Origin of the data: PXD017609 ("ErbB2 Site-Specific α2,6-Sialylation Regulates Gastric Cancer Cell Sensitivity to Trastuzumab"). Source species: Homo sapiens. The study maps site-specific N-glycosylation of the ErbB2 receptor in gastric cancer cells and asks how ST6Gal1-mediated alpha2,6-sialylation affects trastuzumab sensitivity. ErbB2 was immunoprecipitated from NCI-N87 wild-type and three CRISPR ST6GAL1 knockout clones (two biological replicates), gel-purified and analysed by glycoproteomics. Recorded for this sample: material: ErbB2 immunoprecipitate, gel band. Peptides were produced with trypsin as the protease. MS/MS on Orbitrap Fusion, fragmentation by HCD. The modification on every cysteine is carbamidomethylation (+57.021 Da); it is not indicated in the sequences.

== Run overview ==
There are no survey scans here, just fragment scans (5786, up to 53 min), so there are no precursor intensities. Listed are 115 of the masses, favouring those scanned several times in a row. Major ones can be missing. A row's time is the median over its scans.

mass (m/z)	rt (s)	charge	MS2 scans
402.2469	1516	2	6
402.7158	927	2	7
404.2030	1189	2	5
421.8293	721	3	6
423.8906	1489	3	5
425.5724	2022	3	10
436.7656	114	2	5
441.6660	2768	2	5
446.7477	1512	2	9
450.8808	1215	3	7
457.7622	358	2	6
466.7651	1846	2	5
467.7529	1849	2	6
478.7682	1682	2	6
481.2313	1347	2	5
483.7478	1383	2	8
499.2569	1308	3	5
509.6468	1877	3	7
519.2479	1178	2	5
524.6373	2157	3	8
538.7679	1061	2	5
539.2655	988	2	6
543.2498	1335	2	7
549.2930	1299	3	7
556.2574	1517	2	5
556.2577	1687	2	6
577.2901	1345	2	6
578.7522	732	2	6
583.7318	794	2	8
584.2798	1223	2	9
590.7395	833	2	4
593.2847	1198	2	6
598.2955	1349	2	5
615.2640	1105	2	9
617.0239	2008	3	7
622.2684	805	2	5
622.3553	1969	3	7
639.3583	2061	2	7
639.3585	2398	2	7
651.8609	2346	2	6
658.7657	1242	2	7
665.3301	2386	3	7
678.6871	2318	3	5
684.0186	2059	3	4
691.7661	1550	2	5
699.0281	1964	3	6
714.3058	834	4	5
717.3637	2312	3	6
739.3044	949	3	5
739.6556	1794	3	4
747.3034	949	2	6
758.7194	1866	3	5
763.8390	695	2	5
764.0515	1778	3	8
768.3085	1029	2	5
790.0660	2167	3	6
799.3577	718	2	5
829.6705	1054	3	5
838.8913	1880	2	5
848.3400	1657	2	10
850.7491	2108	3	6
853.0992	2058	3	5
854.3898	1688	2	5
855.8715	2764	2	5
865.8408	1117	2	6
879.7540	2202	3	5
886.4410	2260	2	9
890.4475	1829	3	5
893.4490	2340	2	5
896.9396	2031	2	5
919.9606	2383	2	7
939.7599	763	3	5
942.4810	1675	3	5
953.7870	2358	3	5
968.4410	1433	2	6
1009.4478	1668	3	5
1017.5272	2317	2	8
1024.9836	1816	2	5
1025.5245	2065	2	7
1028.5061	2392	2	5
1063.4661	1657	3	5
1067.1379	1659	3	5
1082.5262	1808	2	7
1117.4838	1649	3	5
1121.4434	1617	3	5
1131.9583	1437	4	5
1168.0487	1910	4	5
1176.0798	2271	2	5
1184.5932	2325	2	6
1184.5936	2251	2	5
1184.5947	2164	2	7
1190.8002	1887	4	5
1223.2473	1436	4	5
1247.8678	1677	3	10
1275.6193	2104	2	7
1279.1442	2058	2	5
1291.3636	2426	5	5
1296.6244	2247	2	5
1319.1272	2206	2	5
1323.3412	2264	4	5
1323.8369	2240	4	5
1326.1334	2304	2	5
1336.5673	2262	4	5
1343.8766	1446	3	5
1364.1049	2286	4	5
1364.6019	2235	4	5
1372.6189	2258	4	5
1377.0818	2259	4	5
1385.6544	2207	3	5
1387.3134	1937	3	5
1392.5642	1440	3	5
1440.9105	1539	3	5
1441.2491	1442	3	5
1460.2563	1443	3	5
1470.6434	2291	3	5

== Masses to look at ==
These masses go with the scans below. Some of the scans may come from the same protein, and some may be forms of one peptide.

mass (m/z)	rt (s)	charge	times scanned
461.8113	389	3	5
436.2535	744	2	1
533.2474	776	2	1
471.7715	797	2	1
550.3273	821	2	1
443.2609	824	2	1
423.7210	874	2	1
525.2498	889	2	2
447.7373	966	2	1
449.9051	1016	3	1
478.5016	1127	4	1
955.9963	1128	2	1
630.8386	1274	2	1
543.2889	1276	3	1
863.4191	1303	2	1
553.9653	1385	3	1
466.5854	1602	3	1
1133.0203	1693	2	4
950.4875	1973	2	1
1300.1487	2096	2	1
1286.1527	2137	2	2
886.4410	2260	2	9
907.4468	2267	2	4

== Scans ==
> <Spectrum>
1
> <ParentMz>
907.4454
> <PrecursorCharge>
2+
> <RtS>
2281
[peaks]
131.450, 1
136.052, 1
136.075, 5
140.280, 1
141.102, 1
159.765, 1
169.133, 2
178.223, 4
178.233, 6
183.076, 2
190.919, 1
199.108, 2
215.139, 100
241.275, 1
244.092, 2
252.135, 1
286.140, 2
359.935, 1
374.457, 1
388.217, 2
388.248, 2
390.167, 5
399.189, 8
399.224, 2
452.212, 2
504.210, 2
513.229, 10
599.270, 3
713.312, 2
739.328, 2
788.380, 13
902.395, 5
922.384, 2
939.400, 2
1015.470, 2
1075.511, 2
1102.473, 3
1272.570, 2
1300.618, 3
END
Match: [Acetyl]-GTPTAENPEYLGLDVPV
Conf.: 40%
Matched peaks: y2 +PV (215.139), b4 (399.189), b6 +AE (599.270), b7 +N (713.312), b9 +PE (939.400), b10 +Y (1102.473), b12 +LG (1272.570), b2-H2O (183.076), b5-H2O (452.212), b9-NH3 (922.384), int. TP (199.108), int. EN (244.092), int. GLD (286.140), int. PEY (390.167), int. LGLD (399.224), int. NPEY (504.210), int. PTAEN (513.229), Imm-Y (136.075)

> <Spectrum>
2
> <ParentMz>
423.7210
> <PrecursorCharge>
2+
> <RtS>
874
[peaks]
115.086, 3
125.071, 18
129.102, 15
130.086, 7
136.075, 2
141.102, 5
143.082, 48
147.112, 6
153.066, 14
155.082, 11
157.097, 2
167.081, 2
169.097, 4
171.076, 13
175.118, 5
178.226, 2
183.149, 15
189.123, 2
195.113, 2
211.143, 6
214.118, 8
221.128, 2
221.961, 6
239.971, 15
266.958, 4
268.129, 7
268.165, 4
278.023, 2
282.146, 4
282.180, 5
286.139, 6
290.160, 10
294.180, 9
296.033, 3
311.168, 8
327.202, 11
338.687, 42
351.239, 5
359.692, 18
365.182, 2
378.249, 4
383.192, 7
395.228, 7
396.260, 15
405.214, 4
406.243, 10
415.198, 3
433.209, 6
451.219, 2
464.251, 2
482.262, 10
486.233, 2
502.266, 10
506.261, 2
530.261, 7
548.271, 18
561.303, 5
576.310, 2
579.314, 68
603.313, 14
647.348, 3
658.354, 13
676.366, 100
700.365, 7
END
Match: [Acetyl]-GAPPSTFK
Conf.: 85%
Matched peaks: y1 +K (147.112), y2 +F (294.180), y3 +T (395.228), y4 +S (482.262), y5 +P (579.314), y5(2+) (290.160), y6 +P (676.366), y6(2+) (338.687), b2 +[Acetyl]-GA (171.076), b3 +P (268.129), b4 +P (365.182), y1-H2O (129.102), y1-NH3 (130.086), y4-H2O (464.251), y5-H2O (561.303), y6-H2O (658.354), b2-H2O (153.066), a2 (143.082), int. AP-CO (141.102), int. AP (169.097), int. PP (195.113), int. PPS (282.146), int. PST (286.139), int. PPST (383.192), int. PSTF (433.209), int. PPSTF (530.261)

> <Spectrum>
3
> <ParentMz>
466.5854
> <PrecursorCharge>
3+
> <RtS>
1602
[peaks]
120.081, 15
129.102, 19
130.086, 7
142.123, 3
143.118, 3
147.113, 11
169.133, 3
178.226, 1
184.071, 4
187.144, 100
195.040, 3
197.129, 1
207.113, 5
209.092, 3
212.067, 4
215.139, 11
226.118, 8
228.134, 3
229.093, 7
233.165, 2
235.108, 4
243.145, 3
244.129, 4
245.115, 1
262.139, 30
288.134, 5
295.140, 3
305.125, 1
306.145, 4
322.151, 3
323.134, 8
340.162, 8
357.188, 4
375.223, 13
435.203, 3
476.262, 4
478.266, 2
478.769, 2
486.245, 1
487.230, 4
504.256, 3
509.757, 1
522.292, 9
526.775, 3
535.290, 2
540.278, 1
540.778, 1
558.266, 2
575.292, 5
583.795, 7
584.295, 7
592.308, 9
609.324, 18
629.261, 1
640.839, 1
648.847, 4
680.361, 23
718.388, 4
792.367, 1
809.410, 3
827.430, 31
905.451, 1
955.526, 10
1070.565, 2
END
Match: TLNNKFASFIDK
Conf.: 99%
Matched peaks: y1 +K (147.113), y2 +D (262.139), y3 +I (375.223), y4 +F (522.292), y5 +S (609.324), y6 +A (680.361), y7 +F (827.430), y8 +K (955.526), y8(2+) (478.266), y9(2+) +N (535.290), y10(2+) +N (592.308), y11(2+) +L (648.847), b2 +TL (215.139), b6 (718.388), y1-H2O (129.102), y1-NH3 (130.086), y2-H2O (244.129), y2-NH3 (245.115), y9-NH3(2+) (526.775), y10-NH3(2+) (583.795), b2-H2O (197.129), a2 (187.144), int. SF-CO (207.113), int. LN (228.134), int. NN (229.093), int. SF (235.108), int. NK (243.145), int. FAS-H2O (288.134), int. FAS (306.145), int. NNK (357.188), int. NNKF (504.256), Imm-F (120.081), y8(2+) 13C (478.769), y10-NH3(2+) 13C (584.295)

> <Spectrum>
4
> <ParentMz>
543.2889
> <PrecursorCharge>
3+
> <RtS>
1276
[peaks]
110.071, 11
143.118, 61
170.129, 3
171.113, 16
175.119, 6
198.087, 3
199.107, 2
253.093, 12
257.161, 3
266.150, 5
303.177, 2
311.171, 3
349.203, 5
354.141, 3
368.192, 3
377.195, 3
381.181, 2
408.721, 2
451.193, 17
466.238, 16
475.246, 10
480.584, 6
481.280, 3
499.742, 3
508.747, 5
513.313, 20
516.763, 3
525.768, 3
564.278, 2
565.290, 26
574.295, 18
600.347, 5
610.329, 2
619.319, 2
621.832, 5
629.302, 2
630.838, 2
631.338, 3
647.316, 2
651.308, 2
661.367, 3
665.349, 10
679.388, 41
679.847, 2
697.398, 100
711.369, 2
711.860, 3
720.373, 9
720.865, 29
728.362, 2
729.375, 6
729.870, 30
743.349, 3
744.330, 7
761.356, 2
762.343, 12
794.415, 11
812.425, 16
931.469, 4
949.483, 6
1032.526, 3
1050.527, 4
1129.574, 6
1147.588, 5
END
Match: GLQS[Dehydrated]LPTHDPSPLQR
Conf.: 70%
Not ruled out: GLQSLPT[Dehydrated]HDPSPLQR (confidence 15%)
Matched peaks for the first candidate: y1 +R (175.119), y2 +Q (303.177), y4 +PL (513.313), y4(2+) (257.161), y5 +S (600.347), y6 +P (697.398), y6(2+) (349.203), y7 +D (812.425), y8 +H (949.483), y8(2+) (475.246), y9 +T (1050.527), y9(2+) (525.768), y10 +P (1147.588), y10(2+) (574.295), y11(2+) +L (630.838), y12(2+) +S[Dehydrated] (665.349), y13(2+) +Q (729.375), b2 +GL (171.113), b4 +QS[Dehydrated] (368.192), b5 +L (481.280), b8(2+) +PTH (408.721), b9 +D (931.469), b9(2+) (466.238), y7-H2O (794.415), y9-H2O (1032.526), y9-H2O(2+) (516.763), y10-H2O (1129.574), y10-H2O(2+) (565.290), y11-H2O(2+) (621.832), y13-H2O(2+) (720.373), y13-NH3(2+) (720.865), b7-H2O (661.367), a2 (143.118), int. QS[Dehydrated] (198.087), int. PT (199.107), int. HD (253.093), int. LQS[Dehydrated] (311.171), int. THD (354.141), int. PTHD (451.193), Imm-H (110.071), y11(2+) 13C (631.338)

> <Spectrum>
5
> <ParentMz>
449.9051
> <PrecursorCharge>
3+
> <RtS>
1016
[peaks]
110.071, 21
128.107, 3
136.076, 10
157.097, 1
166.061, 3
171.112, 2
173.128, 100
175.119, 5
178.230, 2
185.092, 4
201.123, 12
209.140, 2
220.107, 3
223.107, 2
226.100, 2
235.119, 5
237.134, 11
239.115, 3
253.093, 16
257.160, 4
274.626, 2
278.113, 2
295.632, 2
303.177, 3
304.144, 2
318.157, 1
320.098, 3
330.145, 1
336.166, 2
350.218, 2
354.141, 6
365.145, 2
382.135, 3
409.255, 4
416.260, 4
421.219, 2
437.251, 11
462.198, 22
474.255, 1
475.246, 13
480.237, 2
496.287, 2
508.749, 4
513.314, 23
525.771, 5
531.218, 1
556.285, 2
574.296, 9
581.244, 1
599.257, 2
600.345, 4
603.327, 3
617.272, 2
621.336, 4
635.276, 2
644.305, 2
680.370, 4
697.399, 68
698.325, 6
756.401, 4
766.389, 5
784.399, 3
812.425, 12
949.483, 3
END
Match: SLPTHDPSPLQR
Conf.: 99%
Matched peaks: y1 +R (175.119), y2 +Q (303.177), y3 +L (416.260), y4 +P (513.314), y4(2+) (257.160), y5 +S (600.345), y6 +P (697.399), y7 +D (812.425), y8 +H (949.483), y8(2+) (475.246), y9(2+) +T (525.771), y10(2+) +P (574.296), b2 +SL (201.123), y4-NH3 (496.287), y6-NH3 (680.370), a2 (173.128), int. PS-CO (157.097), int. PS (185.092), int. TH (239.115), int. HD (253.093), int. PTH-H2O (318.157), int. PTH (336.166), int. THD (354.141), int. PTHDPS (635.276), Imm-H (110.071)

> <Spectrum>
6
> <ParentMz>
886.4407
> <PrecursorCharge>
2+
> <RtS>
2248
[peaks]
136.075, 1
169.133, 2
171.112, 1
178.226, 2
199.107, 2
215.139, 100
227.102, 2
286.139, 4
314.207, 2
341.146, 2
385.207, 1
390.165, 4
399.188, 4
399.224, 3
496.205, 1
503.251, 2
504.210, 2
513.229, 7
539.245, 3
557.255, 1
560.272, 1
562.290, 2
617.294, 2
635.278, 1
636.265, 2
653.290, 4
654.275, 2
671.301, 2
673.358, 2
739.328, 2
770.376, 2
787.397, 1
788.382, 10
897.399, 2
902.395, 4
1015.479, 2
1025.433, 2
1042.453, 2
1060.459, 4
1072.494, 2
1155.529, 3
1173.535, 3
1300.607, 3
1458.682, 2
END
Match: GTPTAENPEYLGLDVPV
Conf.: 90%
Matched peaks: y2 +PV (215.139), y3 +V (314.207), b6 (557.255), b7 +N (671.301), b9 +PE (897.399), b10 +Y (1060.459), b11 +L (1173.535), b14 +GLD (1458.682), b6-H2O (539.245), b7-H2O (653.290), b7-NH3 (654.275), b10-H2O (1042.453), b11-H2O (1155.529), int. LG (171.112), int. TP (199.107), int. PE (227.102), int. GLD (286.139), int. ENP (341.146), int. GLDV (385.207), int. PEY (390.165), int. PTAE (399.188), int. LGLD (399.224), int. PEYL (503.251), int. NPEY (504.210), int. PTAEN (513.229), int. PEYLG (560.272), int. PEYLGL (673.358), Imm-Y (136.075)

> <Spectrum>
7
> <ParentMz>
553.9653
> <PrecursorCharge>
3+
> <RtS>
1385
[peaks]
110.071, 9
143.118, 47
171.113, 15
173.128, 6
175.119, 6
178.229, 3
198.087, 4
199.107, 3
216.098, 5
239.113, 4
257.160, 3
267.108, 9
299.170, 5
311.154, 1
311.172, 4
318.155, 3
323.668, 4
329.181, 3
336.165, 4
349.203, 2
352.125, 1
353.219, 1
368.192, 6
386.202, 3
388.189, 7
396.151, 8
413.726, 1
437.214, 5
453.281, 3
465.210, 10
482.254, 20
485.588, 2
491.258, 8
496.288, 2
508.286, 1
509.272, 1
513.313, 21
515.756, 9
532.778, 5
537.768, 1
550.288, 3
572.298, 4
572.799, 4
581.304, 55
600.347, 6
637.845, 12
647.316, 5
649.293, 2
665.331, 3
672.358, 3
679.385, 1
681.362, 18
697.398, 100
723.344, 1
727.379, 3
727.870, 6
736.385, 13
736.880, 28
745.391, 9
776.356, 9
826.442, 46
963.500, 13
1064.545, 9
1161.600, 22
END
Match: unassigned

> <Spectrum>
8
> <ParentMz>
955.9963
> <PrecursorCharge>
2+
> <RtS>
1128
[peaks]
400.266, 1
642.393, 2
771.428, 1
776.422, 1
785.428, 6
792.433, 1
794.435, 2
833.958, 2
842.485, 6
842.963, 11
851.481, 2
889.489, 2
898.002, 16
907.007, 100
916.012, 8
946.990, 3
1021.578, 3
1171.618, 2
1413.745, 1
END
Match: EGPLPAARPAGAT[Phospho]LERPK
Conf.: 85%
Matched peaks: y3 +RPK (400.266), y5 +LE (642.393), b8 (792.433), b9 +P (889.489), y10-H3PO4 (1021.578), y17-H3PO4(2+) (842.485), b13-H3PO4 (1171.618), b15-H3PO4 (1413.745), b16-H3PO4(2+) (785.428), b17-H3PO4(2+) (833.958), p-H3PO4(2+) (907.007), p-H2O(2+) (946.990)

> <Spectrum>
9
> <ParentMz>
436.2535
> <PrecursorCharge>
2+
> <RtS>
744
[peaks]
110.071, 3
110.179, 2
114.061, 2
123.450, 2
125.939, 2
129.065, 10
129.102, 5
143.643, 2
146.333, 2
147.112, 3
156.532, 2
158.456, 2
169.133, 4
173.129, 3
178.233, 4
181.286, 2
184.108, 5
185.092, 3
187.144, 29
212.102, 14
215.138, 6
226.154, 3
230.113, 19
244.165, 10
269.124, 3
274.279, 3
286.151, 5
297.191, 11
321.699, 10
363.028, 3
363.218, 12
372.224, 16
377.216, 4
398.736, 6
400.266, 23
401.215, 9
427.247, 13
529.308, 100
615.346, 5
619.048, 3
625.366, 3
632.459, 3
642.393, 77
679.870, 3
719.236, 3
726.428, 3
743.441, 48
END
Match: GATLERPK
Conf.: 99%
Matched peaks: y1 +K (147.112), y2 +P (244.165), y3 +R (400.266), y4 +E (529.308), y5 +L (642.393), y5(2+) (321.699), y6 +T (743.441), y6(2+) (372.224), b2 +GA (129.065), b3 +T (230.113), y1-H2O (129.102), y2-H2O (226.154), y5-NH3 (625.366), y6-H2O(2+) (363.218), y7-H2O(2+) (398.736), b3-H2O (212.102), p-H2O(2+) (427.247), int. TL-CO (187.144), int. TL (215.138), int. ER (286.151)

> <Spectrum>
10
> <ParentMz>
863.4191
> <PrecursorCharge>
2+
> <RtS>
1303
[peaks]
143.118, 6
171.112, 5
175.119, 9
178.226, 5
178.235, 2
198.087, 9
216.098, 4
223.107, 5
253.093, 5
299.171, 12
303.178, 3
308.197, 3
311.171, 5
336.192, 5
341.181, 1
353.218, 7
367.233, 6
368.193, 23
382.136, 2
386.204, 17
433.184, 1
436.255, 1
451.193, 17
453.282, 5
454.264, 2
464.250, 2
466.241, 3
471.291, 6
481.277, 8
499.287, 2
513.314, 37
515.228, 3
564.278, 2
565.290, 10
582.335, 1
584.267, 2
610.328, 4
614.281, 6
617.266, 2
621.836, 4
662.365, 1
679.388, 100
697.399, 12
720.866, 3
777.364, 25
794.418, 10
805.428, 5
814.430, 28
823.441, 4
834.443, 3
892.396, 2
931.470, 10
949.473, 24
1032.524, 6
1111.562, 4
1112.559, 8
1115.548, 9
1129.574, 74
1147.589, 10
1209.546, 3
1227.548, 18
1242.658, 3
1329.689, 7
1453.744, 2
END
Compared with scan 5, the neutral mass is about 378.13 Da heavier. Recurring here: that scan's y1, y2 and y4.
Match: GLQSLPTHDPS[Phospho]PLQR
Conf.: 99%
Matched peaks: y1 +R (175.119), y2 +Q (303.178), y4 +PL (513.314), y6 +PS[Phospho] (777.364), y7 +D (892.396), y8(2+) +H (515.228), y10 +PT (1227.548), y10(2+) (614.281), b2 +GL (171.112), b3 +Q (299.171), b4 +S (386.204), b5 +L (499.287), b8 +PTH (834.443), b9 +D (949.473), y5-H3PO4 (582.335), y7-H3PO4 (794.418), y9-H3PO4 (1032.524), y10-H3PO4 (1129.574), y10-H2O (1209.546), y10-H3PO4(2+) (565.290), y11-H3PO4 (1242.658), y11-H3PO4(2+) (621.836), y12-H3PO4 (1329.689), b4-H2O (368.193), b5-H2O (481.277), b9-H2O (931.470), b11-H3PO4 (1115.548), b14-H3PO4 (1453.744), a2 (143.118), a5 (471.291), p-H3PO4(2+) (814.430), int. QS-H2O (198.087), int. QS (216.098), int. HD (253.093), int. PTHD (451.193)

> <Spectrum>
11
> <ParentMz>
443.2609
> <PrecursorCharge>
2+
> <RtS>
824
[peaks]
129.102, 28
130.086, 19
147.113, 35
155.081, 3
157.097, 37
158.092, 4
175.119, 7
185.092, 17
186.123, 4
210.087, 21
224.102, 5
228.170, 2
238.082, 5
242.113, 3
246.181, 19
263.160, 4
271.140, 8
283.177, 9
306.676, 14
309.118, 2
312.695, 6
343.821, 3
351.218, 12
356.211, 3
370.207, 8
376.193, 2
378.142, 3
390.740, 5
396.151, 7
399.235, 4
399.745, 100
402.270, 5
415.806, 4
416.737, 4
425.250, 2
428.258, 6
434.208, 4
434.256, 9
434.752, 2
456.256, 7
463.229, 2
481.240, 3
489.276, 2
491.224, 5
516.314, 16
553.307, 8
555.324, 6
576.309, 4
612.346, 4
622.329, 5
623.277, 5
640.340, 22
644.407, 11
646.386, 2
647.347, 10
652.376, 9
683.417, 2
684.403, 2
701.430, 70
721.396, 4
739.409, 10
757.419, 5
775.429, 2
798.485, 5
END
Match: SPGKNGVVK
Conf.: 99%
Matched peaks: y1 +K (147.113), y2 +V (246.181), y4 +GV (402.270), y5 +N (516.314), y6 +K (644.407), y7 +G (701.430), y7(2+) (351.218), y8 +P (798.485), y8(2+) (399.745), b2 +SP (185.092), b3 +G (242.113), b4 +K (370.207), b6(2+) +NG (271.140), b7 +V (640.340), b8 +V (739.409), y1-H2O (129.102), y1-NH3 (130.086), y2-H2O (228.170), y7-NH3 (684.403), b3-H2O (224.102), b7-H2O (622.329), b8-H2O (721.396), a2 (157.097), a7 (612.346), p-H2O(2+) (434.256), p-NH3(2+) (434.752), int. PG (155.081), int. GK (186.123), int. PGK (283.177), int. KNGV (399.235), int. PGKNGV (553.307)

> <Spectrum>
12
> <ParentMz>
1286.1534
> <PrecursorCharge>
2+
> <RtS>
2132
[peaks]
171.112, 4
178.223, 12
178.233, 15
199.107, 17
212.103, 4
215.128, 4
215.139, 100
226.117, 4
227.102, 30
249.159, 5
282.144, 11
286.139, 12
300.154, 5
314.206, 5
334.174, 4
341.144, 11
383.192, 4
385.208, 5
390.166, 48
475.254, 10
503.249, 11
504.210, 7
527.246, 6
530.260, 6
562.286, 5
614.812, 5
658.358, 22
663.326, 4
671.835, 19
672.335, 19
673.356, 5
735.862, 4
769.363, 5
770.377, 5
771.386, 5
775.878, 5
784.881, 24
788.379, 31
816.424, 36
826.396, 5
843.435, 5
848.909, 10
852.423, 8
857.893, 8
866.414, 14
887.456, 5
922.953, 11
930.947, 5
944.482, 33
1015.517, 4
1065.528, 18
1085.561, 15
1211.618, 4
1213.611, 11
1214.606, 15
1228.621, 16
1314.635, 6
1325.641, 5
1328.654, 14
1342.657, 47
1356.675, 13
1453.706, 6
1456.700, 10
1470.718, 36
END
Match: GAPPSTFKGTPTAE[Methyl]NPEYLGLDVPV
Conf.: 25%
Matched peaks: y2 +PV (215.139), y3 +V (314.206), b3 +GAP (226.117), b9 (843.435), b10 +T (944.482), b13 +PTA (1213.611), b14 +E[Methyl] (1356.675), b15 +N (1470.718), b15(2+) (735.862), b17(2+) +PE (848.909), b16-NH3(2+) (775.878), int. PPS (282.144), int. PST (286.139), int. TPT (300.154), int. YLG (334.174), int. NPE (341.144), int. PPST (383.192), int. GLDV (385.208), int. PEY (390.166), int. PEYL (503.249), int. NPEY (504.210), int. PTAE[Methyl]N (527.246), int. PPSTF (530.260), int. PPSTFK (658.358), int. PEYLGL (673.356), b13 13C (1214.606)

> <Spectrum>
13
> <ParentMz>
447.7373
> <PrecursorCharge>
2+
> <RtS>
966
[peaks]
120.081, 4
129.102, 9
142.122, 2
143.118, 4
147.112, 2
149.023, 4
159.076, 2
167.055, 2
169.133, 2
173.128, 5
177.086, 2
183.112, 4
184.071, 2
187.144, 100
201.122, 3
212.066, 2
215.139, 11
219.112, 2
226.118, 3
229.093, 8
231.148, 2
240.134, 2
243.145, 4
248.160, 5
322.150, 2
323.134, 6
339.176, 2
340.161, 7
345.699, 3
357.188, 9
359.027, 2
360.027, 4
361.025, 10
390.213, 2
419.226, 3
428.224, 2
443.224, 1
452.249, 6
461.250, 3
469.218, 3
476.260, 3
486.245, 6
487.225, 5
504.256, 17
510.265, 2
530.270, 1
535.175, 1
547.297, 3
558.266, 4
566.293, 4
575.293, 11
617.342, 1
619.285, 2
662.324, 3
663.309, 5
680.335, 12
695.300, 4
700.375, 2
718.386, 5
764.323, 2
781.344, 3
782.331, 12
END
Compared with scan 3, this peptide measures about 503.27 Da lighter. The peaks in common include scan 3's b2 and b6. Moved by the same mass: scan 3's y6 to 177.086 (y2 here), y8 to 452.249 (y4 here).
Match: TLNNKFAS
Conf.: 95%
Matched peaks: y2 +AS (177.086), y4 +KF (452.249), y5 +N (566.293), y6 +N (680.335), b2 +TL (215.139), b4 +NN (443.224), b6 +KF (718.386), y2-H2O (159.076), y6-H2O (662.324), y6-NH3 (663.309), b6-H2O (700.375), a2 (187.144), int. FA (219.112), int. NN (229.093), int. NK (243.145), int. NNK (357.188), int. NKF (390.213), int. NKFA (461.250), int. NNKF (504.256), Imm-F (120.081)

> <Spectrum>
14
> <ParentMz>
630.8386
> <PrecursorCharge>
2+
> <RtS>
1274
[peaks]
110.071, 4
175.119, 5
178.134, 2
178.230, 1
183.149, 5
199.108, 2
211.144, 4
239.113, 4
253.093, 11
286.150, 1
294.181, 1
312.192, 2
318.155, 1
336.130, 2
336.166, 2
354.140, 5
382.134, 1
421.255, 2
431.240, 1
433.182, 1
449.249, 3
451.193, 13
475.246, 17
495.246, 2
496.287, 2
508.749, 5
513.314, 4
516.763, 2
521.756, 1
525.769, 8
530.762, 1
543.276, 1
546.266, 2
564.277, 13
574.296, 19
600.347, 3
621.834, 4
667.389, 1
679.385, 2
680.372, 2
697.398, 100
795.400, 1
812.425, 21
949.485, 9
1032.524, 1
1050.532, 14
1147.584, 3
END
Compared with scan 5, this peptide measures about 87.03 Da lighter. The peaks in common include scan 5's y4, y5, y6, y7, y8, y8(2+), y9(2+) and y10(2+).
Match: LPTHDPSPLQR
Conf.: 99%
Matched peaks: y1 +R (175.119), y4 +PLQ (513.314), y5 +S (600.347), y6 +P (697.398), y7 +D (812.425), y8 +H (949.485), y8(2+) (475.246), y9 +T (1050.532), y9(2+) (525.769), y10 +P (1147.584), y10(2+) (574.296), b2 +LP (211.144), b3 +T (312.192), b4 +H (449.249), b5 +D (564.277), y2-NH3 (286.150), y4-NH3 (496.287), y6-H2O (679.385), y6-NH3 (680.372), y7-NH3 (795.400), y9-H2O (1032.524), y9-H2O(2+) (516.763), b3-H2O (294.181), b4-H2O (431.240), b5-H2O (546.266), a2 (183.149), a4 (421.255), p-H2O(2+) (621.834), int. PT (199.108), int. TH (239.113), int. HD (253.093), int. PTH-H2O (318.155), int. THD-H2O (336.130), int. PTH (336.166), int. THD (354.140), int. PTHD (451.193), Imm-H (110.071)

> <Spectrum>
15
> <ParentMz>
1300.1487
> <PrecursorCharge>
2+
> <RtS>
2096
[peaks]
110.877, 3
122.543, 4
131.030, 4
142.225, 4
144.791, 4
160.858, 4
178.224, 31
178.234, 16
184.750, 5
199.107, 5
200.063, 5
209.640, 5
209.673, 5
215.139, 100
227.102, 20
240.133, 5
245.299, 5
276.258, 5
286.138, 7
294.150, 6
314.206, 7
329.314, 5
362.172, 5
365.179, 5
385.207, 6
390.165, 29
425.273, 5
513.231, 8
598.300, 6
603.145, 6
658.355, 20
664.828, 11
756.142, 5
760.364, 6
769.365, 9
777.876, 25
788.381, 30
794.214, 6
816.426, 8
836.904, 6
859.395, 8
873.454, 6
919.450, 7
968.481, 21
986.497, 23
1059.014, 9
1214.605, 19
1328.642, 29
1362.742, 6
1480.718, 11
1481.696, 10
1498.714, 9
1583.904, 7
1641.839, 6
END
Match: [Acetyl]-GAPPSTFKGTPTAENPEYLGLDVPV
Conf.: 40%
Matched peaks: y2 +PV (215.139), y3 +V (314.206), b4 (365.179), b10 (986.497), b15 (1498.714), b10-H2O (968.481), b15-H2O (1480.718), b15-NH3 (1481.696), a3 (240.133), int. PST (286.138), int. GLDV (385.207), int. PEY (390.165), int. PTAEN (513.231), int. PPSTFK (658.355)

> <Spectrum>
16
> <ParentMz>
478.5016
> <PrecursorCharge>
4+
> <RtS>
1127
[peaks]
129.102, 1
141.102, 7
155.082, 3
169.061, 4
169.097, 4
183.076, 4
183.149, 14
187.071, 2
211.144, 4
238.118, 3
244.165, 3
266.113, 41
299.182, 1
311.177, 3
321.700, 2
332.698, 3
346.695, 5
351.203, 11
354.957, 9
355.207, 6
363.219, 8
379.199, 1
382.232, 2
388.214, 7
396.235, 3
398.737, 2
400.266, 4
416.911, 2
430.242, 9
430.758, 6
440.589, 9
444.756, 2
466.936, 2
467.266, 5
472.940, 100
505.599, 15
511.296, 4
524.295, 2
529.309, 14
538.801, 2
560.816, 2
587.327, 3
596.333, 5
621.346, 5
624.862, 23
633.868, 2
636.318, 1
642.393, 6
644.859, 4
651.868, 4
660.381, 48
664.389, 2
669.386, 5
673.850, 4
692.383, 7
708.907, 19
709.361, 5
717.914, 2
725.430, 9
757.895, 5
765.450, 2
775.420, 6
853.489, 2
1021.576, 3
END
Compared with scan 9, this peptide measures about 1039.48 Da heavier. The peaks in common include scan 9's y2, y3, y4, y5 and y5(2+).
Match: EGPLPAARPAGAT[Phospho]LERPK
Conf.: 99%
Matched peaks: y2 +PK (244.165), y3 +R (400.266), y4 +E (529.309), y5 +L (642.393), y5(2+) (321.700), y12(2+) (673.850), y14(2+) +PA (757.895), y14(3+) (505.599), b2 +EG (187.071), y1-H2O (129.102), y4-H2O (511.296), y6-H3PO4 (725.430), y6-H3PO4(2+) (363.219), y7-H3PO4(2+) (398.737), y8-H3PO4 (853.489), y10-H3PO4 (1021.576), y12-H3PO4(2+) (624.862), y13-H3PO4(2+) (660.381), y14-H3PO4(2+) (708.907), y15-H3PO4(2+) (765.450), b2-H2O (169.061), b3-H2O (266.113), b4-H2O (379.199), int. PA-CO (141.102), int. GP (155.082), int. PA (169.097), int. PL-CO (183.149), int. PL (211.144), int. AAR (299.182), int. PAAR (396.235)

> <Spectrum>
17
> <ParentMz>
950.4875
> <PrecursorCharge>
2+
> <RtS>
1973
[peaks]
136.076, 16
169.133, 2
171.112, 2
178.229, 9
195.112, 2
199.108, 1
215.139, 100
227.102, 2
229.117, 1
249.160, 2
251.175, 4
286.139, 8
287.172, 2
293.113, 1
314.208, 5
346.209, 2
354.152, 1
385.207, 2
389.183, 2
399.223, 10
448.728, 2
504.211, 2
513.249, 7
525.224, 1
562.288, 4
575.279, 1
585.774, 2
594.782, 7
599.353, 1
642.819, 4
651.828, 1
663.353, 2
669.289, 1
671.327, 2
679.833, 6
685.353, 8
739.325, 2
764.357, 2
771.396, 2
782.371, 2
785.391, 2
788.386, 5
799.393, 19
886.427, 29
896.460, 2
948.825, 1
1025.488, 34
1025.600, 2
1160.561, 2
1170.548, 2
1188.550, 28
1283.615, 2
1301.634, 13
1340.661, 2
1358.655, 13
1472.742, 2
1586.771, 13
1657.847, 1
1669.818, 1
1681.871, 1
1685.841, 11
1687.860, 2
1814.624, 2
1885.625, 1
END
Against scan 6, this peptide measures about 128.09 Da heavier. Recurring here: that scan's y2 and y3. Shifted by that mass: that scan's b6 to 685.353 (b7 here), b7 to 799.393 (b8 here), b9 to 1025.488 (b10 here), b10 to 1188.550 (b11 here), b11 to 1301.634 (b12 here).
Match: KGTPTAENPEYLGLDVPV
Conf.: 99%
Matched peaks: y2 +PV (215.139), y3 +V (314.208), b3 +KGT (287.172), b7 (685.353), b8 +N (799.393), b9(2+) +P (448.728), b10 +E (1025.488), b10(2+) (513.249), b11 +Y (1188.550), b11(2+) (594.782), b12 +L (1301.634), b13 +G (1358.655), b13(2+) (679.833), b15 +LD (1586.771), b16 +V (1685.841), b8-NH3 (782.371), b11-H2O (1170.548), b11-H2O(2+) (585.774), b12-H2O (1283.615), b13-H2O (1340.661), b13-NH3(2+) (671.327), a8 (771.396), a11 (1160.561), a16 (1657.847), int. LG (171.112), int. TP (199.108), int. PE (227.102), int. LD (229.117), int. GLD (286.139), int. EY (293.113), int. GLDV (385.207), int. LGLD (399.223), int. NPEY (504.211), Imm-Y (136.076)

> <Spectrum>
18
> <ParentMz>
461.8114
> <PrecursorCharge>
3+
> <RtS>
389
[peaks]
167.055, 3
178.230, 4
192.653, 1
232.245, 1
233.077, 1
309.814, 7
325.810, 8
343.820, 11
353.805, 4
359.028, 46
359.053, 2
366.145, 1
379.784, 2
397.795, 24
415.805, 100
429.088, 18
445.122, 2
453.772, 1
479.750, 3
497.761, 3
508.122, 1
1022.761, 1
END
Match: not identified

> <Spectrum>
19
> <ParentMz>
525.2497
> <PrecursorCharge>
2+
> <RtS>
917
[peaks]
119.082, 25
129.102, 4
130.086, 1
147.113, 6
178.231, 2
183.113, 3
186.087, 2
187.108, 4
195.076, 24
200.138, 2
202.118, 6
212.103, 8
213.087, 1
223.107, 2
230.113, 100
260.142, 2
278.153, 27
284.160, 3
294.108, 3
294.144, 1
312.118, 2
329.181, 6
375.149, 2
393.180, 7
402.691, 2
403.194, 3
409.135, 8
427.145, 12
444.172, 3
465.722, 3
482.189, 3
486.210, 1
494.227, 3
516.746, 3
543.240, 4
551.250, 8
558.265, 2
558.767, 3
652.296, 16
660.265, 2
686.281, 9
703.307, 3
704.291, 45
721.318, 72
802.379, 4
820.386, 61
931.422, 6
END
Match: QTVEDMQAK
Conf.: 90%
Not ruled out: TQVEDMQAK (confidence 5%)
Matched peaks for the first candidate: y1 +K (147.113), y6 (721.318), y7 +V (820.386), b2 +QT (230.113), b3 +V (329.181), b6 +EDM (704.291), y1-H2O (129.102), y1-NH3 (130.086), y2-H2O (200.138), y6-H2O (703.307), y7-H2O (802.379), b2-H2O (212.103), b2-NH3 (213.087), b6-H2O (686.281), a2 (202.118)

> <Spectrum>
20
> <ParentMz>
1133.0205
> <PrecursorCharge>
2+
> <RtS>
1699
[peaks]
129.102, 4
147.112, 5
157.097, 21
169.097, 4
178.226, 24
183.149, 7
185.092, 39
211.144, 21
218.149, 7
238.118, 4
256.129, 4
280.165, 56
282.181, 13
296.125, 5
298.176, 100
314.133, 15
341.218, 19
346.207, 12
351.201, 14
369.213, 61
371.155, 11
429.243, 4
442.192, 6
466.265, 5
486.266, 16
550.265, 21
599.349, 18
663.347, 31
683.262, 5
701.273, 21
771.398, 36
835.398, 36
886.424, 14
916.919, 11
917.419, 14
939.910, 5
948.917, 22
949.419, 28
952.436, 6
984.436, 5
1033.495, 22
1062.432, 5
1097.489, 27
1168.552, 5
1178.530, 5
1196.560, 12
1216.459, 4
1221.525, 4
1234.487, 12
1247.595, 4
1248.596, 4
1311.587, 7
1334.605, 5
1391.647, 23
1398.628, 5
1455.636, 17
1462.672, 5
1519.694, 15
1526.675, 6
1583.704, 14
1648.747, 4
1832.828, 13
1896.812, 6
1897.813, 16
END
Match: SPLAPSEGAGSDVFDGDLGM[Oxidation]GAAK
Conf.: 99%
Matched peaks: y1 +K (147.112), y2 +A (218.149), y4 +GA (346.207), y6 +GM[Oxidation] (550.265), y7 +L (663.347), y9 +GD (835.398), y11 +FD (1097.489), y12 +V (1196.560), y13 +D (1311.587), y14 +S (1398.628), y15 +G (1455.636), y16 +A (1526.675), y17 +G (1583.704), y20 +PSE (1896.812), y20(2+) (948.917), y21(2+) +A (984.436), b2 +SP (185.092), b3 +L (298.176), b4 +A (369.213), b5 +P (466.265), b13 (1168.552), y1-H2O (129.102), y5-CH4SO (429.243), y6-CH4SO (486.266), y7-CH4SO (599.349), y9-CH4SO (771.398), y10-CH4SO (886.424), y11-CH4SO (1033.495), y13-CH4SO (1247.595), y15-CH4SO (1391.647), y16-CH4SO (1462.672), y17-CH4SO (1519.694), y18-CH4SO (1648.747), y20-CH4SO (1832.828), y20-CH4SO(2+) (916.919), y20-H2O(2+) (939.910), y21-CH4SO(2+) (952.436), b3-H2O (280.165), b4-H2O (351.201), a2 (157.097), a4 (341.218), int. AP (169.097), int. PL-CO (183.149), int. PL (211.144), int. APS-H2O (238.118), int. APS (256.129), int. PLA (282.181), int. PSE-H2O (296.125), int. PSE (314.133), int. PSEG (371.155), int. PSEGA (442.192), y20-CH4SO(2+) 13C (917.419), y20(2+) 13C (949.419), y13-CH4SO 13C (1248.596)

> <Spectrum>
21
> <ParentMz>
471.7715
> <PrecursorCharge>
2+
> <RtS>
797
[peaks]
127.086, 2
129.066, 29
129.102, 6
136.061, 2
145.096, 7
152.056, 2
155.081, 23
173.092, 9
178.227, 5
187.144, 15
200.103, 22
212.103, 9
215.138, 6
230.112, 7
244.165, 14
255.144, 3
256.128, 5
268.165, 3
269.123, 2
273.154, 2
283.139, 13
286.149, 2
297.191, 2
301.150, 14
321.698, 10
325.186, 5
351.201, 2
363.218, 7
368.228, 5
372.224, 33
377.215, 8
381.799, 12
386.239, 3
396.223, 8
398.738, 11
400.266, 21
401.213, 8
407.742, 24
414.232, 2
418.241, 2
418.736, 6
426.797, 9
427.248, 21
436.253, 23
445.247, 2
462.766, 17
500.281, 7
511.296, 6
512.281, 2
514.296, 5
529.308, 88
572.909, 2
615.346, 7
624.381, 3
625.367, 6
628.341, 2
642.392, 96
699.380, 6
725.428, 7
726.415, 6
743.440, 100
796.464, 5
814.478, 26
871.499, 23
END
Relative to scan 9, this peptide measures about 71.04 Da heavier. The peaks in common include that scan's y2, y3, y4, y5, y5(2+), y6 and y6(2+). Shifted by that mass: scan 9's b2 to 200.103 (b3 here), b3 to 301.150 (b4 here).
Match: AGATLERPK
Conf.: 99%
Matched peaks: y2 +PK (244.165), y3 +R (400.266), y4 +E (529.308), y5 +L (642.392), y5(2+) (321.698), y6 +T (743.440), y6(2+) (372.224), y7 +A (814.478), y7(2+) (407.742), y8 +G (871.499), y8(2+) (436.253), b2 +AG (129.066), b3 +A (200.103), b4 +T (301.150), b5 +L (414.232), b7 +ER (699.380), y1-H2O (129.102), y4-H2O (511.296), y4-NH3 (512.281), y5-H2O (624.381), y5-NH3 (625.367), y6-H2O (725.428), y6-NH3 (726.415), y6-H2O(2+) (363.218), y7-H2O (796.464), y7-H2O(2+) (398.738), y8-H2O(2+) (427.248), b4-H2O (283.139), b5-H2O (396.223), a4 (273.154), a5 (386.239), p-H2O(2+) (462.766), int. AT-CO (145.096), int. AT-H2O (155.081), int. AT (173.092), int. TL-CO (187.144), int. GAT-H2O (212.103), int. TL (215.138), int. GAT (230.112), int. ER (286.149), int. TLER (500.281)

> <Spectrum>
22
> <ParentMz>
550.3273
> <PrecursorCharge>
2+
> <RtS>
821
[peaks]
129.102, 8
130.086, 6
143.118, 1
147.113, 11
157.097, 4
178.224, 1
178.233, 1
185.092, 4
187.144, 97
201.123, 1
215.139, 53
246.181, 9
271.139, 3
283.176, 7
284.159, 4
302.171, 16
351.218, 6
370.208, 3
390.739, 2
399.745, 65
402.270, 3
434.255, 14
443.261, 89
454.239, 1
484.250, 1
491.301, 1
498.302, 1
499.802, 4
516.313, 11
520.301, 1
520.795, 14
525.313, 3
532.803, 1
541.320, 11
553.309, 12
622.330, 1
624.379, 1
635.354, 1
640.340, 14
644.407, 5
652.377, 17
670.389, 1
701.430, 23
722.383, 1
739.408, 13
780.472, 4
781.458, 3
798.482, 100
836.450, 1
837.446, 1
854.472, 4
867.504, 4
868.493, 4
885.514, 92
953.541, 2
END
Against scan 11, this peptide measures about 214.13 Da heavier. Recurring here: scan 11's y2, y4, y5, y6, y7, y7(2+), y8 and y8(2+). Shifted by that mass: scan 11's b7 to 854.472 (b9 here), b8 to 953.541 (b10 here).
Match: TLSPGKNGVVK
Conf.: 99%
Matched peaks: y1 +K (147.113), y2 +V (246.181), y4 +GV (402.270), y5 +N (516.313), y6 +K (644.407), y7 +G (701.430), y7(2+) (351.218), y8 +P (798.482), y8(2+) (399.745), y9 +S (885.514), y9(2+) (443.261), y10(2+) +L (499.802), b2 +TL (215.139), b3 +S (302.171), b9 (854.472), b10 +V (953.541), y1-H2O (129.102), y1-NH3 (130.086), y8-NH3 (781.458), y9-H2O (867.504), y9-NH3 (868.493), y9-H2O(2+) (434.255), b3-H2O (284.159), b9-NH3 (837.446), a2 (187.144), p-H2O(2+) (541.320), int. GV (157.097), int. SP (185.092), int. LS (201.123), int. NGV (271.139), int. PGK (283.176), int. SPGK (370.208), int. PGKNG (454.239), int. PGKNGV (553.309)

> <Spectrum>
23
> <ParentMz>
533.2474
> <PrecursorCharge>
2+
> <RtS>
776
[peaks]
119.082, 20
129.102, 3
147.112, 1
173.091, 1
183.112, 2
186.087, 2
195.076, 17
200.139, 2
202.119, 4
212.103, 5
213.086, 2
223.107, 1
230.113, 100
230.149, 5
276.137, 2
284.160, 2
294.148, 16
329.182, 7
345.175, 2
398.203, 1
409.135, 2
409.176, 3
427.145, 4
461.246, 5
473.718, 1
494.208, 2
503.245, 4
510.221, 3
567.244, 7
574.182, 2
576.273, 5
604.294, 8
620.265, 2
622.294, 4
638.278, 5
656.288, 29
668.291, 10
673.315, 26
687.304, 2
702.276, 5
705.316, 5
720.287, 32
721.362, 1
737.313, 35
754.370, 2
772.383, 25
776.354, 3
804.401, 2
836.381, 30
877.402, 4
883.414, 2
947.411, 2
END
Compared with scan 19, the neutral mass is about 16.00 Da heavier. Recurring here: that scan's b2, b3 and y1. Moved by the same mass: scan 19's b6 to 720.287, y6 to 737.313, y7 to 836.381.
Match: QTVEDM[Oxidation]QAK
Conf.: 90%
Matched peaks: y1 +K (147.112), y6 (737.313), y7 +V (836.381), b2 +QT (230.113), b3 +V (329.182), b6 +EDM[Oxidation] (720.287), y1-H2O (129.102), y2-H2O (200.139), y6-CH4SO (673.315), y7-CH4SO (772.383), b2-H2O (212.103), b2-NH3 (213.086), b6-CH4SO (656.288), b6-H2O (702.276), a2 (202.119)

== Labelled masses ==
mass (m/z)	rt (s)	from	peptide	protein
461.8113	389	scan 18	no label	-
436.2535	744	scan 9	GATLERPK	ERBB2
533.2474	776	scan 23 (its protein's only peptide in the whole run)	QTVEDM[Oxidation]QAK	TBC1D31 (rests on one peptide)
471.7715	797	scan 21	AGATLERPK	ERBB2
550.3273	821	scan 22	TLSPGKNGVVK	ERBB2
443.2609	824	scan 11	SPGKNGVVK	ERBB2
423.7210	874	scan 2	[Acetyl]-GAPPSTFK	ERBB2
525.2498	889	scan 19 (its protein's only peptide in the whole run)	QTVEDMQAK	TBC1D31 (rests on one peptide)
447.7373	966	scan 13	TLNNKFAS	KRT2 (or a close relative), a contaminant
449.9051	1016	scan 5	SLPTHDPSPLQR	ERBB2
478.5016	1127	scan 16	EGPLPAARPAGAT[Phospho]LERPK	ERBB2
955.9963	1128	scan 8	EGPLPAARPAGAT[Phospho]LERPK	ERBB2
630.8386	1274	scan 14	LPTHDPSPLQR	ERBB2
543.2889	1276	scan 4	GLQS[Dehydrated]LPTHDPSPLQR (site uncertain)	ERBB2
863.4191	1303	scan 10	GLQSLPTHDPS[Phospho]PLQR	ERBB2
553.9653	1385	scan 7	no label	-
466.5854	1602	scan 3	TLNNKFASFIDK	KRT2 (or a close relative), a contaminant
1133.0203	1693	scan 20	SPLAPSEGAGSDVFDGDLGM[Oxidation]GAAK	ERBB2
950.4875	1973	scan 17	KGTPTAENPEYLGLDVPV	ERBB2
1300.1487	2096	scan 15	[Acetyl]-GAPPSTFKGTPTAENPEYLGLDVPV (only a guess)	ERBB2, if the peptide is right
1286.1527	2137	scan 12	GAPPSTFKGTPTAE[Methyl]NPEYLGLDVPV (only a guess)	ERBB2, if the peptide is right
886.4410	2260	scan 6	GTPTAENPEYLGLDVPV	ERBB2
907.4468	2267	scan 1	[Acetyl]-GTPTAENPEYLGLDVPV (only a guess)	ERBB2, if the peptide is right

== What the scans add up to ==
- Scans 2, 4, 5, 6, 8, 9, 10, 11, 14, 16, 17, 20, 21 and 22: 12 peptides of Receptor tyrosine-protein kinase erbB-2 (ERBB2, P04626). These scans cover residues 1073-1111, 1154-1182 and 1231-1255 of its 1255 residues. Scans 1, 12 and 15 may belong here too.
- Scans 3 and 13: 2 peptides of Keratin, type II cytoskeletal 2 epidermal (KRT2, P35908), a common contaminant. These scans cover residues 184-195 of its 639 residues. Each could also come from a close relative.